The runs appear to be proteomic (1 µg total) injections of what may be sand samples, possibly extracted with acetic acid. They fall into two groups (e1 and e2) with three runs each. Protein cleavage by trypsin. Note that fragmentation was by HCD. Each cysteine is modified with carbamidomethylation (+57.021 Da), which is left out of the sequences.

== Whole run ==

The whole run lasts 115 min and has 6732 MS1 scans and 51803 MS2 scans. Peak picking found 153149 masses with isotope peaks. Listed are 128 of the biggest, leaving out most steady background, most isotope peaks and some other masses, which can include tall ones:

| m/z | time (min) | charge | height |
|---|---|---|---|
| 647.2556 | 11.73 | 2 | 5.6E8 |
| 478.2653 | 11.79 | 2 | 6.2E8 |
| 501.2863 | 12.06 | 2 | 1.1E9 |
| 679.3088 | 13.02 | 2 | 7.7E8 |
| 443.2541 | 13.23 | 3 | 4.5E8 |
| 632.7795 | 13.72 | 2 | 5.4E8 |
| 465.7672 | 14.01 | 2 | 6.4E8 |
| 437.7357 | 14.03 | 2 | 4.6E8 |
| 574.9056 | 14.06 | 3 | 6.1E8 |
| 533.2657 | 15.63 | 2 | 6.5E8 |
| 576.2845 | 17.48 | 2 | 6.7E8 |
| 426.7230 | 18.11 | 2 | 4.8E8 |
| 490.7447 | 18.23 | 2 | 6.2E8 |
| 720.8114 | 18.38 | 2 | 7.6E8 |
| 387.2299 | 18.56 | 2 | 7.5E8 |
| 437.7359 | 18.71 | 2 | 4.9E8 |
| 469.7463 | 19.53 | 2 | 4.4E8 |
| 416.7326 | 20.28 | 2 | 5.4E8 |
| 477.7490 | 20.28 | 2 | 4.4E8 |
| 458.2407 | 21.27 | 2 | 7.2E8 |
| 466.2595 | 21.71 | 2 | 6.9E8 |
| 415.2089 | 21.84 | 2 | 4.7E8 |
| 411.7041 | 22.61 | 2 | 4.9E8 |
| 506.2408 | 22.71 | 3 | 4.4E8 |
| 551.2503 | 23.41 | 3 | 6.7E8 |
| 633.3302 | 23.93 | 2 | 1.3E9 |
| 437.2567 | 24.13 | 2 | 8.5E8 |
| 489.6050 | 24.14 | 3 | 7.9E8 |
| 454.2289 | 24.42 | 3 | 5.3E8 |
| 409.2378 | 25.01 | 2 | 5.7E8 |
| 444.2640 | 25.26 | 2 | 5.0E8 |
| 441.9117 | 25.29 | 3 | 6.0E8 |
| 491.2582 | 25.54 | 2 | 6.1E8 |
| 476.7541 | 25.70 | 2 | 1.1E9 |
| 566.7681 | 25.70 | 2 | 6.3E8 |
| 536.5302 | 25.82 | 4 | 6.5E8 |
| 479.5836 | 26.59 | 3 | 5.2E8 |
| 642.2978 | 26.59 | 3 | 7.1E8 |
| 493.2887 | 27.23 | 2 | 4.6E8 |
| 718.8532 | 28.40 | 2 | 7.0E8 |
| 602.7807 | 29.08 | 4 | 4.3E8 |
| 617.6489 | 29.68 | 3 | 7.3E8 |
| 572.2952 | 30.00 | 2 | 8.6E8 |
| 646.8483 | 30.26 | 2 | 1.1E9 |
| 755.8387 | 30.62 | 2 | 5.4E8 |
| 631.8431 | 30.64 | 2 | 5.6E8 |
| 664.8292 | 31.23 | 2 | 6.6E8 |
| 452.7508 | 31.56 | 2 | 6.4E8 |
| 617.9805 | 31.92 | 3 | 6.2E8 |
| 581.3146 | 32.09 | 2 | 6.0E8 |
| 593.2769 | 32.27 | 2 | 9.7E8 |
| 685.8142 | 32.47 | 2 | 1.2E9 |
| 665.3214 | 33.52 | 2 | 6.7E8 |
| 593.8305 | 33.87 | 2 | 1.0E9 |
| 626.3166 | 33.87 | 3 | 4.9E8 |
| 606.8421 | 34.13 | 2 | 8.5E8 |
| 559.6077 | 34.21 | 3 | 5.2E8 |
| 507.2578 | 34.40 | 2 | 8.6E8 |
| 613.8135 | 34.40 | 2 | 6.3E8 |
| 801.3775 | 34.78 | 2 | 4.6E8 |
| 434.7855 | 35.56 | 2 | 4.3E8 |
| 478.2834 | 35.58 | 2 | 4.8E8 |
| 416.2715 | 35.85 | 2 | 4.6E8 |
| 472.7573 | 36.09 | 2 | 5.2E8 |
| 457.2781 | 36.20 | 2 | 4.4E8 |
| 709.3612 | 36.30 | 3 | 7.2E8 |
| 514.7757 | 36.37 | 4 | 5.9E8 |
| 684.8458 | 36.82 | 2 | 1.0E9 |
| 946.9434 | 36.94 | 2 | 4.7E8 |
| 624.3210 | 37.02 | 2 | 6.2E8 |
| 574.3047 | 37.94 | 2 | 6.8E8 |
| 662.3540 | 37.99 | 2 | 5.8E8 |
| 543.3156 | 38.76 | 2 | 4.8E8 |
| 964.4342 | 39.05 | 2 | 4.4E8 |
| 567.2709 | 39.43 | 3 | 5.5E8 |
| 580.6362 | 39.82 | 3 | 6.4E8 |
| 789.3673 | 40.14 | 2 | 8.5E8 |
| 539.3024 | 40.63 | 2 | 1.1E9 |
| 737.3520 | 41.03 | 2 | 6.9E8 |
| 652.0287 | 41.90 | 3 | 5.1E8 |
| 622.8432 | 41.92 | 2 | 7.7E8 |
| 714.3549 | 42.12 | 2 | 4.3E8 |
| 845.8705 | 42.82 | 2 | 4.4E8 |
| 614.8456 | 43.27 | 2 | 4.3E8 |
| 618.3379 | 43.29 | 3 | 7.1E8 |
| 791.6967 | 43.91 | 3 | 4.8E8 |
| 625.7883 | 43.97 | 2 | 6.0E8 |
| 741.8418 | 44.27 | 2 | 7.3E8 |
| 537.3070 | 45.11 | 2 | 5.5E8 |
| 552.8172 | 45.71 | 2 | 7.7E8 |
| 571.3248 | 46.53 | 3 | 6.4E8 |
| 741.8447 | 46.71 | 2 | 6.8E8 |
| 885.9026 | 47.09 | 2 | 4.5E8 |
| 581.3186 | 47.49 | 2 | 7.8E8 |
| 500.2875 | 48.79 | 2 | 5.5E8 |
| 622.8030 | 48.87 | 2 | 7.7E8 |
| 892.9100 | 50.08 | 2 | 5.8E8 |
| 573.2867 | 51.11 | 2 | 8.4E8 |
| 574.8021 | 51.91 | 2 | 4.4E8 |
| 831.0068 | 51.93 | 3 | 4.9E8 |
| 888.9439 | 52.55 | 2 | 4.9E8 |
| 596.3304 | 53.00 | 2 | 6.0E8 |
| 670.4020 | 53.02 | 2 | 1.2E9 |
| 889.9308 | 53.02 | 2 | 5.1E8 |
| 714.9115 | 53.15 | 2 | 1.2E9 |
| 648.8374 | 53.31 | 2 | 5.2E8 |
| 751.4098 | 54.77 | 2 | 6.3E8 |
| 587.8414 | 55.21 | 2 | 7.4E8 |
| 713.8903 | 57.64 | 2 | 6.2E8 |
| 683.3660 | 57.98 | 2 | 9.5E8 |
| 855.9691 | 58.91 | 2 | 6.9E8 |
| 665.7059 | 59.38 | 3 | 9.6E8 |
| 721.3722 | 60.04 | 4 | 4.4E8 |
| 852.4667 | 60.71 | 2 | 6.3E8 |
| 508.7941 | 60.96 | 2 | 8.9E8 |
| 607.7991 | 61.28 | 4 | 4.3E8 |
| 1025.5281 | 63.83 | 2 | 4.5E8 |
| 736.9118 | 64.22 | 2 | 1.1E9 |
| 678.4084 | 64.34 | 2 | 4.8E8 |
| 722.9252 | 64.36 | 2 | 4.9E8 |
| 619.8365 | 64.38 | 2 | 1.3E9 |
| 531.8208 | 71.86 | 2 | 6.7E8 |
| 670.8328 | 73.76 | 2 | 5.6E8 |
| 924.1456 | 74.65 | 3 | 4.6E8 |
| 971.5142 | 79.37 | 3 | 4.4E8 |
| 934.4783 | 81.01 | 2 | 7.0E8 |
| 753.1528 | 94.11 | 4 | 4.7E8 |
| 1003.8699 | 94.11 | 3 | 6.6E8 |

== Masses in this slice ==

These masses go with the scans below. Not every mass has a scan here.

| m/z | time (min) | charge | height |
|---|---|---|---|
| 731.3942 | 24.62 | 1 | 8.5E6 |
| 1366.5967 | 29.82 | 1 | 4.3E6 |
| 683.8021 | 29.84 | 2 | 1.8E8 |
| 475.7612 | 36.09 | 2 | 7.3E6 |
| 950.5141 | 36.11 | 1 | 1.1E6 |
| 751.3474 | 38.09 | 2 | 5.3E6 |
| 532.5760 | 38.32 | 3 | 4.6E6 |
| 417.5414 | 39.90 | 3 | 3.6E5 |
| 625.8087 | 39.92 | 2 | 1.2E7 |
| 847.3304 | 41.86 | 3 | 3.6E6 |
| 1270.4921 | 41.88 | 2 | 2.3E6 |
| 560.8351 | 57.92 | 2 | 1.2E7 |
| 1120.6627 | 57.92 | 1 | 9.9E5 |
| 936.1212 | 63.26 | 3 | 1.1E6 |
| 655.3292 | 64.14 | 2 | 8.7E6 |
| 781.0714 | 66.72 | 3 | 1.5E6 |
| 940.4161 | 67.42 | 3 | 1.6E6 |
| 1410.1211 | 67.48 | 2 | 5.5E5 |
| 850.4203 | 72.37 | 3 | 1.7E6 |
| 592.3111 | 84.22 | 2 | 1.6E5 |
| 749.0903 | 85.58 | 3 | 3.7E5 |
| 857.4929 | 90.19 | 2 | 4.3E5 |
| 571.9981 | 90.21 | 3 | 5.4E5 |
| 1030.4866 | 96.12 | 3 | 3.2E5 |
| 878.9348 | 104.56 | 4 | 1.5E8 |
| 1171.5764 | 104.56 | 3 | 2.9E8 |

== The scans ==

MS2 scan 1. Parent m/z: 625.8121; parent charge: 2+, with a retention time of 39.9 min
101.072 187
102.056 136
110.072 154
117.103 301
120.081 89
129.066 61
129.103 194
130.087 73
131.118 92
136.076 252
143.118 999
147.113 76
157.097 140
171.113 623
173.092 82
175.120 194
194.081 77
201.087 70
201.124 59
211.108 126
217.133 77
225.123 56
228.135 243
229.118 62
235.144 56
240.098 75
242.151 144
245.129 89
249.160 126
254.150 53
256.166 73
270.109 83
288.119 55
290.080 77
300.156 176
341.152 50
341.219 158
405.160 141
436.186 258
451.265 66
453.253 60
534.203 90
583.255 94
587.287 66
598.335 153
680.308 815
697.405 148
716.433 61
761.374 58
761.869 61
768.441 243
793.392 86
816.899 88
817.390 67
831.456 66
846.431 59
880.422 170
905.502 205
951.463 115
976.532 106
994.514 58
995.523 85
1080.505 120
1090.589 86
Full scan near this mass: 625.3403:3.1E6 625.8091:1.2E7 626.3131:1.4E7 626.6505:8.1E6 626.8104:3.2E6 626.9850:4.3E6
Assigned peaks: y1 at 147.113, y3 at 436.186, y4 at 583.255, y5 at 680.308, y6 at 793.392, y7 at 880.422, y8 at 951.463, y9 at 1080.505, b2 at 171.113, b3 at 300.156, y1-H2O at 129.103, y1-NH3 at 130.087, a2 at 143.118, int EAS-H2O at 270.109, int EAS at 288.119, int PFC at 405.160, int PFCE at 534.203, imm E at 102.056, imm F at 120.081
Peptide: AVEASLPFCEK (almost certain, 99%)
Another precursor seems to contribute: VQQTDSQNAHAVFYLR, 3+, precursor 626.32. Ions: y1 at 175.120, b2 at 228.135, y3 at 451.265, y4 at 598.335, y5 at 697.405, y6 at 768.441, y7 at 905.502, y8 at 976.532

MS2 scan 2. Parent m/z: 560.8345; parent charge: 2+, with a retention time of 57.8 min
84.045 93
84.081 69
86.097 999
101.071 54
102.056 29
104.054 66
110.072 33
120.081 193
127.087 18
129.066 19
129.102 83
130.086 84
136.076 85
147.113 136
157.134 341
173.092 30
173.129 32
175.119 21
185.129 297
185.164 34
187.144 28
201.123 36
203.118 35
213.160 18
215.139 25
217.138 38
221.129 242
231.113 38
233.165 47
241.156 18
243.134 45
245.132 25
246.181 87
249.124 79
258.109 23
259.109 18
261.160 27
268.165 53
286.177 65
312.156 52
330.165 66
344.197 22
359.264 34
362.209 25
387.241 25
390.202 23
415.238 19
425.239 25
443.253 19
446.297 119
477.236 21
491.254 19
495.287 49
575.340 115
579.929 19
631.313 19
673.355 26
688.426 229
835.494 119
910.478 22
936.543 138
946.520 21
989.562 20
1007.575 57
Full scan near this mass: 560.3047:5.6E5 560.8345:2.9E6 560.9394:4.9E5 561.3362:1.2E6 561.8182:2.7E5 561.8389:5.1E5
Assigned peaks: y1 at 147.113, y2 at 246.181, y3 at 359.264, y4 at 446.297, y5 at 575.340, y6 at 688.426, y7 at 835.494, y8 at 936.543, y9 at 1007.575, b2 at 185.129, b3 at 286.177, y1-H2O at 129.102, y1-NH3 at 130.086, y9-H2O at 989.562, y9-H2O²⁺ at 495.287, b3-H2O at 268.165, b4-H2O at 415.238, a2 at 157.134, int AT at 173.092, int SI-CO at 173.129, int IV-CO at 185.164, int SI at 201.123, int IV at 213.160, int IE-CO at 215.139, int TF-CO at 221.129, int TF-H2O at 231.113, int FI-CO at 233.165, int IE at 243.134, int TF at 249.124, int FI at 261.160, int IES-H2O at 312.156, int IES at 330.165, int TFI-H2O at 344.197, int TFI at 362.209, int FIE at 390.202, int IESI at 443.253, int FIES at 477.236, int TFIE at 491.254, imm E-H2O at 84.045, imm K-NH3 at 84.081, imm L/I at 86.097, imm E at 102.056, imm F at 120.081
Peptide: LATFIESIVK (almost certain, 99%)

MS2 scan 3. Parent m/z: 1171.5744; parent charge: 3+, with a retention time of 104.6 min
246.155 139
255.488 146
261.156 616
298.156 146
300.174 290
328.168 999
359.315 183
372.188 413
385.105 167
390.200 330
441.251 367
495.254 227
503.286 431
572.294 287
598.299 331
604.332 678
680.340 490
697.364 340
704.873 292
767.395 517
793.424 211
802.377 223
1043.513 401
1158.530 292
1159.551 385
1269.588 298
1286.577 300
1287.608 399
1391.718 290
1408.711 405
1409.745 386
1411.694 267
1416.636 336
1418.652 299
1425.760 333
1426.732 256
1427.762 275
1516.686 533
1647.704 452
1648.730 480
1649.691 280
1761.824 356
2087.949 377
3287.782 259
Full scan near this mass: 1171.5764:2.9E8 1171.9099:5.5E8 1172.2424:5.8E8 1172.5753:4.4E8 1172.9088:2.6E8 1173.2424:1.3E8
Assigned peaks: y2 at 261.156, y3 at 390.200, y4 at 503.286, y5 at 604.332, y6 at 767.395, y8 at 1043.513, y9 at 1158.530, y10 at 1286.577, y12 at 1516.686, y13 at 1647.704, y17 at 2087.949, b6 at 598.299, b7 at 697.364, b13 at 1425.760, y3-H2O at 372.188, y10-NH3 at 1269.588, b7-NH3 at 680.340, b8-NH3 at 793.424, b13-NH3 at 1408.711, int PMV at 328.168, int LPMV at 441.251, int PMVLM at 572.294
Peptide: INAQGNVLSQWTLPMVLMTEQDFEYTLENK (highly likely, 90%)

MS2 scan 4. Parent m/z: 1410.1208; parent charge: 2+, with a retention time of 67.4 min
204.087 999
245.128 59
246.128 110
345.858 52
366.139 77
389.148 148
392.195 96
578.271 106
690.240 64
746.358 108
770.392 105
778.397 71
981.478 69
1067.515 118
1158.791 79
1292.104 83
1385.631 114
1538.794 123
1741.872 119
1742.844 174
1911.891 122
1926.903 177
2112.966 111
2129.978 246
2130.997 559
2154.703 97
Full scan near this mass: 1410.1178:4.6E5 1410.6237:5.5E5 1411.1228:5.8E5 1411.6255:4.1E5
Assigned peaks: y3 at 392.195, y4 at 578.271, y6 at 778.397, y9 at 1067.515, y13 at 1538.794, b3 at 389.148, b6 at 746.358, a2 at 246.128, ox HexNAc at 204.087, ox HexHexNAc at 366.139, Y0 at 1926.903, Y1 at 2129.978, int PF at 245.128, Y1 M+1 at 2130.997
Peptide: CIDPFIN(+892.32)STTSLWNMK (highly likely, 90%)

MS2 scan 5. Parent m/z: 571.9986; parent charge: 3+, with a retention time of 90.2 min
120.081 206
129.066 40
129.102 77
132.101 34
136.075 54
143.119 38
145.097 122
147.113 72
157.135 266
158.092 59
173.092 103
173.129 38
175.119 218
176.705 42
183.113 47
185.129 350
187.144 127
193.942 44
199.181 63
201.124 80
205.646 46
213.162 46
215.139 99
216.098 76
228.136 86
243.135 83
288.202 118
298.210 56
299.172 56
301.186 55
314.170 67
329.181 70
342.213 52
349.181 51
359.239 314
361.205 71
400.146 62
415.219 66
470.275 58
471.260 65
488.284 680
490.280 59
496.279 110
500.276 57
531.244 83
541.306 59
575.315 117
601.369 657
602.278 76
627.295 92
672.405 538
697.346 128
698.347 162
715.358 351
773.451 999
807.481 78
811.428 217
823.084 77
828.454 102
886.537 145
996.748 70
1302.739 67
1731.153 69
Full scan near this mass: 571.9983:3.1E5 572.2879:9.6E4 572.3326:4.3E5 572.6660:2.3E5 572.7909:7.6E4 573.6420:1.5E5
Assigned peaks: y1 at 175.119, y2 at 288.202, y3 at 359.239, y4 at 488.284, y5 at 601.369, y5²⁺ at 301.186, y6 at 672.405, y7 at 773.451, y8 at 886.537, y12 at 1302.739, b2 at 185.129, b3 at 298.210, b7 at 715.358, b8 at 828.454, y1-NH3 at 158.092, y3-NH3 at 342.213, y4-H2O at 470.275, y4-NH3 at 471.260, b5-NH3 at 496.279, b7-H2O at 697.346, b7-NH3 at 698.347, b8-NH3 at 811.428, a2 at 157.135, int TA-CO at 145.097, int TA at 173.092, int IT-CO at 187.144, int IT at 215.139, int NT at 216.098, int LN at 228.136, int IE at 243.135, int ALN at 299.172, int AIE at 314.170, int LNT at 329.181, int TAIE at 415.219
Peptide: IALNTSDIITAIEALR (almost certain, 99%)

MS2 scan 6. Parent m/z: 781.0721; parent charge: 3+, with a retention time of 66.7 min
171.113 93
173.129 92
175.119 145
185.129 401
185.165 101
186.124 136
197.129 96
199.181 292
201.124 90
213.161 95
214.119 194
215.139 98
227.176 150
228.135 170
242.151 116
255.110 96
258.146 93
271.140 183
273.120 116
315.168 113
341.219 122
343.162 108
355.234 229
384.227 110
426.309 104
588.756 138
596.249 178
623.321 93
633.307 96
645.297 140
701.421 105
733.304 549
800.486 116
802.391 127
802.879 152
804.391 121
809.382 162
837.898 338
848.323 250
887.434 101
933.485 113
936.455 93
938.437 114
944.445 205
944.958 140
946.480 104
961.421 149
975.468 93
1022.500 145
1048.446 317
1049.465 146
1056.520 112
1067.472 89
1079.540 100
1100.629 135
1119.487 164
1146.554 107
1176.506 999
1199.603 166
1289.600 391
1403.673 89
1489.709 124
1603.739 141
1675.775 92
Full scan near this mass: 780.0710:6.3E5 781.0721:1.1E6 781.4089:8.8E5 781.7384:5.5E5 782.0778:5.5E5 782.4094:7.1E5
Assigned peaks: y1 at 175.119, y4²⁺ at 255.110, y5 at 596.249, y6 at 733.304, y7 at 848.323, y8 at 961.421, y9 at 1048.446, y10 at 1119.487, y11 at 1176.506, y11²⁺ at 588.756, y12 at 1289.600, y12²⁺ at 645.297, y14 at 1489.709, y15 at 1603.739, y15²⁺ at 802.391, y16²⁺ at 837.898, y17²⁺ at 887.434, y18²⁺ at 944.445, y20²⁺ at 1022.500, b2 at 185.129, b4 at 355.234, int LG at 171.113, int SL-CO at 173.129, int VN-CO at 186.124, int LL-CO at 199.181, int SL at 201.124, int VN at 214.119, int LL at 227.176, int IGA at 242.151, int GVN at 271.140, int ANS at 273.120, int NSL at 315.168, int LGVN at 384.227
Peptide: ALLGVNVANSLIGASIDHSCSSR (almost certain, 99%)

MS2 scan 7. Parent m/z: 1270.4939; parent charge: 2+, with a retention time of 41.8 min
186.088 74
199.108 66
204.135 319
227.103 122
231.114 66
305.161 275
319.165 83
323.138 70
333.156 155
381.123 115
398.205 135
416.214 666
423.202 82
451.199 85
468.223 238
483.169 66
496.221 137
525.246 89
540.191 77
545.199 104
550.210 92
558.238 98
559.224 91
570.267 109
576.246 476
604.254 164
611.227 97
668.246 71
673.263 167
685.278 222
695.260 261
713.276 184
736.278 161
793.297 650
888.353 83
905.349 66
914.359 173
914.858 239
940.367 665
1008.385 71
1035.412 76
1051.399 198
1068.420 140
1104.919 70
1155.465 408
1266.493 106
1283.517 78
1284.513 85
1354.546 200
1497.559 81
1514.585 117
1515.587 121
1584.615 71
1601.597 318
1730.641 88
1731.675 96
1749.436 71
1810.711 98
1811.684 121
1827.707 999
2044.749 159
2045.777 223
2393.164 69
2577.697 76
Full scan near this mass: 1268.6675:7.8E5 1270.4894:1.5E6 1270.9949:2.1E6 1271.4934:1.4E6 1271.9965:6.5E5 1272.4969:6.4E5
Assigned peaks: y2 at 204.135, y3 at 319.165, y4 at 416.214, y5 at 576.246, y6 at 736.278, y7 at 793.297, y8 at 940.367, y9 at 1068.420, y10 at 1155.465, y11 at 1283.517, y12 at 1354.546, y13 at 1514.585, y14 at 1601.597, y15 at 1730.641, y16 at 1827.707, y16²⁺ at 914.359, y18 at 2044.749, b3 at 186.088, b4 at 333.156, b5 at 496.221, b7 at 713.276, y4-H2O at 398.205, y5-H2O at 558.238, y5-NH3 at 559.224, y9-NH3 at 1051.399, y11-NH3 at 1266.493, y13-NH3 at 1497.559, y14-NH3 at 1584.615, y16-NH3 at 1810.711, y16-H2O²⁺ at 905.349, b7-H2O at 695.260, b10-H2O at 1008.385, a4 at 305.161, a5 at 468.223, a7 at 685.278, int PE-CO at 199.108, int PE at 227.103, int YGC at 381.123, int PESCA at 545.199, int PESCAQ at 673.263, y16²⁺ M+1 at 914.858, y11 M+1 at 1284.513, y13 M+1 at 1515.587
Peptide: GAGFYGCPESCAQSQFGCCPDGK (almost certain, 99%)

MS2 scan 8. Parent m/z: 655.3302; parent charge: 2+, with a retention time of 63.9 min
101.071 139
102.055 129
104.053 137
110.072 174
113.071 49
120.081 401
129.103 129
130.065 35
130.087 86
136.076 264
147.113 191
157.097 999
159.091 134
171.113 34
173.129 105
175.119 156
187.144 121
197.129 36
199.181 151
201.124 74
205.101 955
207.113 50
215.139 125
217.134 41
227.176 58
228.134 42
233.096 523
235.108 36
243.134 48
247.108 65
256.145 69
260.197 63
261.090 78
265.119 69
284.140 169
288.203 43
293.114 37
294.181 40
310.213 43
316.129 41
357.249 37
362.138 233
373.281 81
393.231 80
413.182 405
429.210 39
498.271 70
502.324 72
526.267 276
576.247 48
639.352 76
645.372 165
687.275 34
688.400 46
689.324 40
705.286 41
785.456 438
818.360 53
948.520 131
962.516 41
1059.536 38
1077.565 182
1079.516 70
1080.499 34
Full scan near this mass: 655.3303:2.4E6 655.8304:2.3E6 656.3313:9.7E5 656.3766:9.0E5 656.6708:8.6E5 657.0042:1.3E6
Assigned peaks: y1 at 147.113, y2 at 260.197, y3 at 373.281, y4 at 502.324, y5 at 688.400, y6 at 785.456, y6²⁺ at 393.231, y7 at 948.520, y8 at 1077.565, b2 at 233.096, b3 at 362.138, y1-H2O at 129.103, y1-NH3 at 130.087, a2 at 205.101, int II-CO at 199.181, int EI-CO at 215.139, int II at 227.176, int EI at 243.134, int PW-CO at 256.145, int ME at 261.090, int EY-CO at 265.119, int PW at 284.140, int EY at 293.114, int WE at 316.129, int PWE at 413.182, int PWEI at 526.267, int EYPW at 576.247, int PWEII at 639.352, imm E at 102.055, imm M at 104.053, imm Y at 136.076, imm W at 159.091
Peptide: TMEYPWEIIK (almost certain, 99%)

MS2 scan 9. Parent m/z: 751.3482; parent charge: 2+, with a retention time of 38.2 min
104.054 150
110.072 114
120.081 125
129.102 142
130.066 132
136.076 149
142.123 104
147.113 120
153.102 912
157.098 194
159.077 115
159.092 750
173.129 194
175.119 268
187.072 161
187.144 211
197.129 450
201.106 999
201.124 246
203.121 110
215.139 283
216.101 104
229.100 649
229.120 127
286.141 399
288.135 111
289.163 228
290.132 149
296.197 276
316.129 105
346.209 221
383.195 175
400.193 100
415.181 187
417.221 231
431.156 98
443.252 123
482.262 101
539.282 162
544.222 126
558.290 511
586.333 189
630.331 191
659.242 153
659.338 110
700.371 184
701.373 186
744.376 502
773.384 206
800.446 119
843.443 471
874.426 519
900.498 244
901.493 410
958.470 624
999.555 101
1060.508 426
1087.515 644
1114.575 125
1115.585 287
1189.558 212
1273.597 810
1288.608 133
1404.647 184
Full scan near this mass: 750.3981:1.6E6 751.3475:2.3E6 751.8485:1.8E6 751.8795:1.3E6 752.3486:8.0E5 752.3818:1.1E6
Assigned peaks: y1 at 175.119, y3 at 289.163, y4 at 417.221, y6 at 630.331, y7 at 744.376, y8 at 843.443, y9 at 958.470, y10 at 1087.515, y11 at 1273.597, y12 at 1404.647, b2 at 229.100, b3 at 415.181, b4 at 544.222, b5 at 659.242, y4-NH3 at 400.193, a2 at 201.106, int WE-CO at 288.135, int WE at 316.129, int WED at 431.156, imm M at 104.054, imm W at 159.092
Peptide: PMWEDVNNVQGGR (almost certain, 99%)

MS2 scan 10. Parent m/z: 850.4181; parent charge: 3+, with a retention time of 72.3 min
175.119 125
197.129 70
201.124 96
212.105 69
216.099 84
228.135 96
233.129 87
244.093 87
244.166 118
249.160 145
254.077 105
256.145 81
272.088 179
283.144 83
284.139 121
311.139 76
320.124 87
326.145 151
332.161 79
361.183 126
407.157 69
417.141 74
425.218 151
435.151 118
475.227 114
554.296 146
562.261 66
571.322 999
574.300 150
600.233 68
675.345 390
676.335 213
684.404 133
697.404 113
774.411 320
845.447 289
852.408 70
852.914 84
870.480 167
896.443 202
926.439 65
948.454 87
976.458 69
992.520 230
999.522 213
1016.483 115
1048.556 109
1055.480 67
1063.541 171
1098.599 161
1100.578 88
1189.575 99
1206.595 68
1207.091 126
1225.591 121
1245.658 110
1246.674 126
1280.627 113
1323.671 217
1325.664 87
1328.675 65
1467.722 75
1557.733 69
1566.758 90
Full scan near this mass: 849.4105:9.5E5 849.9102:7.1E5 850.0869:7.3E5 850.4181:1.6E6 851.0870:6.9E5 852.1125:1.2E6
Assigned peaks: y1 at 175.119, y3 at 361.183, y4 at 475.227, y5 at 574.300, y6 at 675.345, y7 at 774.411, y9 at 992.520, y12 at 1323.671, y14 at 1566.758, y21²⁺ at 1189.575, b3 at 228.135, b8 at 845.447, b11 at 1225.591, b15²⁺ at 852.408, int GFD at 320.124, int PYA at 332.161, b15²⁺ M+1 at 852.914
Peptide: AVGFDLEIHNEPYAFAVTVNGER via the M+1 peak (highly likely, 85%)

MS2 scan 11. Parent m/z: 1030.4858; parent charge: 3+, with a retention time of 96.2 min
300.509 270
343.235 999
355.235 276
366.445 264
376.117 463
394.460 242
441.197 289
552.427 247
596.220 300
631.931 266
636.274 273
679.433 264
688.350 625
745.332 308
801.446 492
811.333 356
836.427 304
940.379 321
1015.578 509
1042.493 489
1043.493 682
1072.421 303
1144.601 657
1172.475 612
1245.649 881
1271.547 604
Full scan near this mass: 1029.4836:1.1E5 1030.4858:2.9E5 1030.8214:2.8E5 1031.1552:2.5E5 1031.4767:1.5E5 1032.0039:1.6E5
Assigned peaks: y3 at 343.235, y6 at 688.350, y7 at 801.446, y9 at 1015.578, y10 at 1144.601, y11 at 1245.649, b10 at 1172.475, b11 at 1271.547, b7-H2O at 811.333, b8-H2O at 940.379, int MDE at 376.117
Peptide: EQQGEQEEVDVVMDEVTETIISEEPVK (highly likely, 90%)

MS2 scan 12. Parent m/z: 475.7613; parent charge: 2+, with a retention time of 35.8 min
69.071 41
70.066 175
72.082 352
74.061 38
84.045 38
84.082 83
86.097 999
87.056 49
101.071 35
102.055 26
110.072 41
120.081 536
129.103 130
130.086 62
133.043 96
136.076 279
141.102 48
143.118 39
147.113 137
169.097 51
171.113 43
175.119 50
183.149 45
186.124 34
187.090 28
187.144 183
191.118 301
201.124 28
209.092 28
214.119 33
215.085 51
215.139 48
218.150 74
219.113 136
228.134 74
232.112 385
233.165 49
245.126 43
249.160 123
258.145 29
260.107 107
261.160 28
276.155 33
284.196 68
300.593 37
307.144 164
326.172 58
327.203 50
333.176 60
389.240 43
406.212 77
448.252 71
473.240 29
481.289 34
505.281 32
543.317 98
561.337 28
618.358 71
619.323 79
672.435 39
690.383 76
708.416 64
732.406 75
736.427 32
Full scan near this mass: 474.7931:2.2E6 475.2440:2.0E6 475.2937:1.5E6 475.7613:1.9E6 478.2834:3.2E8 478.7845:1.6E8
Assigned peaks: y1 at 147.113, y2 at 307.144, y3 at 406.212, y4 at 505.281, y5 at 619.323, y6 at 732.406, b2 at 219.113, y1-H2O at 129.103, y1-NH3 at 130.086, a2 at 191.118, int NV-CO at 186.124, int NV at 214.119, int LN at 228.134, int VC-CO at 232.112, int FL-CO at 233.165, int VC at 260.107, int FL at 261.160, int LNV at 327.203, imm V at 72.082, imm K-NH3 at 84.082, imm L/I at 86.097, imm N at 87.056, imm F at 120.081, imm C(cam) at 133.043
Peptide: AFLNVVCK (almost certain, 99%)

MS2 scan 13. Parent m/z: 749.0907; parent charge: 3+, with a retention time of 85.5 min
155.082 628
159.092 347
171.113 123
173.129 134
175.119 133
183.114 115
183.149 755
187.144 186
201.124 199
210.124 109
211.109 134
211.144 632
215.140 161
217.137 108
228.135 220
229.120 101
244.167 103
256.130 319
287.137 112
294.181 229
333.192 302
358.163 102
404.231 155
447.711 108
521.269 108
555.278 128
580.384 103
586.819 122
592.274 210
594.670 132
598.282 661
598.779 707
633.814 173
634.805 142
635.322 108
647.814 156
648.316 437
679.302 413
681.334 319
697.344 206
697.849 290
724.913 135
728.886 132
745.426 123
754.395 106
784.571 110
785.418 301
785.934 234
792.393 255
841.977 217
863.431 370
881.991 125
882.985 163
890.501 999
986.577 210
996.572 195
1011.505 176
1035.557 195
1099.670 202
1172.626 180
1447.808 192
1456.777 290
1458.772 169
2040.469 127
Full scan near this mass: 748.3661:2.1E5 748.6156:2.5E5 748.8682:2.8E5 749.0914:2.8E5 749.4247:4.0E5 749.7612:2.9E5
Assigned peaks: y2 at 333.192, y3 at 404.231, y5 at 681.334, y8 at 1035.557, y9 at 1172.626, y9²⁺ at 586.819, y12 at 1456.777, y12²⁺ at 728.886, y13²⁺ at 785.418, y14²⁺ at 841.977, y15²⁺ at 890.501, b2 at 155.082, b3 at 256.130, y15-NH3²⁺ at 881.991, a3 at 228.135, imm W at 159.092
Peptide: GPTPLPLIGNLHQLIYNAWK (almost certain, 99%)

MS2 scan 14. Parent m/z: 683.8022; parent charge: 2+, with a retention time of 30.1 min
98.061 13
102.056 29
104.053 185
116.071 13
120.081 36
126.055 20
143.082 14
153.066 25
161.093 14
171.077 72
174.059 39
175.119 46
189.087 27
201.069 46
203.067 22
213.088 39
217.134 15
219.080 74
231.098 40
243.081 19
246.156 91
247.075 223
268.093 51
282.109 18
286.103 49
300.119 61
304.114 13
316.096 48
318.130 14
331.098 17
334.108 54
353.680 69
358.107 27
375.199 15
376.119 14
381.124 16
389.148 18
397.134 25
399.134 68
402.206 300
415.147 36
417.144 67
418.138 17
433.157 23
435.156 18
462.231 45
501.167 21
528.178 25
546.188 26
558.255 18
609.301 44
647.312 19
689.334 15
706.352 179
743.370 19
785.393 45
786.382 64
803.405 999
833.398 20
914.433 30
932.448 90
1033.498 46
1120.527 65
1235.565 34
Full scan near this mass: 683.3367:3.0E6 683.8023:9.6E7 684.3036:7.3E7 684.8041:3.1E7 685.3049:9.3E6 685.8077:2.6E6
Assigned peaks: y1 at 175.119, y2 at 246.156, y3 at 375.199, y4 at 462.231, y5 at 609.301, y6 at 706.352, y6²⁺ at 353.680, y7 at 803.405, y7²⁺ at 402.206, y8 at 932.448, y9 at 1033.498, y10 at 1120.527, y11 at 1235.565, b2 at 247.075, b3 at 334.108, b4 at 435.156, y7-H2O at 785.393, y7-NH3 at 786.382, y8-H2O at 914.433, b3-H2O at 316.096, b4-H2O at 417.144, b5-H2O at 546.188, a2 at 219.080, int ST-CO at 161.093, int ST-H2O at 171.077, int ST at 189.087, int DS at 203.067, int TE-H2O at 213.088, int TE at 231.098, int DST-H2O at 286.103, int STE-H2O at 300.119, int DST at 304.114, int STE at 318.130, int DSTE at 433.157, int PPFSE at 558.255, imm E at 102.056, imm M at 104.053, imm F at 120.081
Peptide: MDSTEPPFSEAR (almost certain, 99%)

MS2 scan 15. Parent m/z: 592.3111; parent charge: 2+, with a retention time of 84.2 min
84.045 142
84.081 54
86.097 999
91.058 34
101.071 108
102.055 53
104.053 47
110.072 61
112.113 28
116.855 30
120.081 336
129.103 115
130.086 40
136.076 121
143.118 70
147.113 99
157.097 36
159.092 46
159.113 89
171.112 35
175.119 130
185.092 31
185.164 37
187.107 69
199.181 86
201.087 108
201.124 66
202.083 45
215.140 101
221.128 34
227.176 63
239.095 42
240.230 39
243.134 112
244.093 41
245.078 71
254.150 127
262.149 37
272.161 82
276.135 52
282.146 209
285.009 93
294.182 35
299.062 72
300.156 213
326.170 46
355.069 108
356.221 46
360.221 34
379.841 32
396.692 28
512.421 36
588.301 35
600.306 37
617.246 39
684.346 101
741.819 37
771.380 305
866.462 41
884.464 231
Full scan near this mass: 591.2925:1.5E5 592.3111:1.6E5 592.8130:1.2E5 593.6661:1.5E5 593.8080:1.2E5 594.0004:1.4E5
Assigned peaks: y1 at 175.119, y5 at 684.346, y6 at 771.380, y7 at 884.464, b2 at 201.087, b3 at 300.156, b3-H2O at 282.146, a3 at 272.161, int SV-CO at 159.113, int SV at 187.107, int LS at 201.124, int FQ at 276.135, imm Q-NH3 at 84.045, imm L/I at 86.097, imm Q at 101.071, imm F at 120.081
Peptide: (+42.01)-ASVLSSFFQR (almost certain, 98%)

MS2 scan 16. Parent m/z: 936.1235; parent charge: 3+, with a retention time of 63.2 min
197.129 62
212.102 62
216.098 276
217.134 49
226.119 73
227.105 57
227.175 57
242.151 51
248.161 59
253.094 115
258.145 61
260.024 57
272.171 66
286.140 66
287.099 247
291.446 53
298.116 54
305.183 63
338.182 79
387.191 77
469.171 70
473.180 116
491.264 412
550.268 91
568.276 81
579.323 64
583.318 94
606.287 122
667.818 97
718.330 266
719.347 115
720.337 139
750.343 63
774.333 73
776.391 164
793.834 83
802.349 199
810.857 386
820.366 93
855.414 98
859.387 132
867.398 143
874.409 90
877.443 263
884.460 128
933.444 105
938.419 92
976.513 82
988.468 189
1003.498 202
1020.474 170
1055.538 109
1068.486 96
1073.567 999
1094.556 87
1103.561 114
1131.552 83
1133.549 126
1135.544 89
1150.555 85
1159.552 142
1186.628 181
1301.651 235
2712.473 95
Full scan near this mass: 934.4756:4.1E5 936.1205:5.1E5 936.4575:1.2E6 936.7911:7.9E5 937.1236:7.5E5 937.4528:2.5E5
Assigned peaks: y2 at 248.161, y3 at 305.183, y4 at 491.264, y5 at 606.287, y7 at 776.391, y8 at 877.443, y9 at 976.513, y10 at 1073.567, y16²⁺ at 884.460, y18²⁺ at 1003.498, y20²⁺ at 1103.561, b3 at 287.099, b4 at 473.180, b8 at 938.419, b14²⁺ at 810.857, b15²⁺ at 867.398, y20-H2O²⁺ at 1094.556, b14-NH3²⁺ at 802.349, int PV at 197.129, int QS at 216.098, int HD at 253.094, int VTG at 258.145, int GLD at 286.140, int SIH at 338.182, int TGLD at 387.191, int SEHD at 469.171
Peptide: NGDWQSIHTLSEHDLPVTGLDWGTK (almost certain, 99%)

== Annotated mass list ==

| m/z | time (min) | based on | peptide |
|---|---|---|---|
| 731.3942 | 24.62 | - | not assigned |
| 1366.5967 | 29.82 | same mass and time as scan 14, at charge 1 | MDSTEPPFSEAR |
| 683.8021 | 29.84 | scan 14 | MDSTEPPFSEAR |
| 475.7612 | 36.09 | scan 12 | AFLNVVCK |
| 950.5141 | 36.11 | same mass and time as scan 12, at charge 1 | AFLNVVCK |
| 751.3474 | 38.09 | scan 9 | PMWEDVNNVQGGR |
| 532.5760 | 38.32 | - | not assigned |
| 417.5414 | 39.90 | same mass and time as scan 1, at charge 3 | AVEASLPFCEK |
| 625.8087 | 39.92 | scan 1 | AVEASLPFCEK |
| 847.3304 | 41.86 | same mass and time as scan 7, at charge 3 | GAGFYGCPESCAQSQFGCCPDGK |
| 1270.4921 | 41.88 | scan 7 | GAGFYGCPESCAQSQFGCCPDGK |
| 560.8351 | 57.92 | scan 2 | LATFIESIVK |
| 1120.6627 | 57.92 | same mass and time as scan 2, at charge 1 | LATFIESIVK |
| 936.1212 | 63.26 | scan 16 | NGDWQSIHTLSEHDLPVTGLDWGTK |
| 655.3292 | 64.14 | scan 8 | TMEYPWEIIK |
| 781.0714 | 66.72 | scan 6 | ALLGVNVANSLIGASIDHSCSSR |
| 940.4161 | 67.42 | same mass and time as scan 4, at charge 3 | CIDPFIN(+892.32)STTSLWNMK |
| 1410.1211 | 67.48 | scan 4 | CIDPFIN(+892.32)STTSLWNMK |
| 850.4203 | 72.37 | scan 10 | AVGFDLEIHNEPYAFAVTVNGER via the M+1 peak |
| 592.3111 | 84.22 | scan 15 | (+42.01)-ASVLSSFFQR |
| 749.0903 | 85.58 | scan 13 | GPTPLPLIGNLHQLIYNAWK |
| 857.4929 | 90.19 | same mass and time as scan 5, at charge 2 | IALNTSDIITAIEALR |
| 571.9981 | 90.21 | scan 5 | IALNTSDIITAIEALR |
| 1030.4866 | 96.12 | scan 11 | EQQGEQEEVDVVMDEVTETIISEEPVK |
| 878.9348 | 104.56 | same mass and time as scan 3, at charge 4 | INAQGNVLSQWTLPMVLMTEQDFEYTLENK |
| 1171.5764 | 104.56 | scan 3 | INAQGNVLSQWTLPMVLMTEQDFEYTLENK |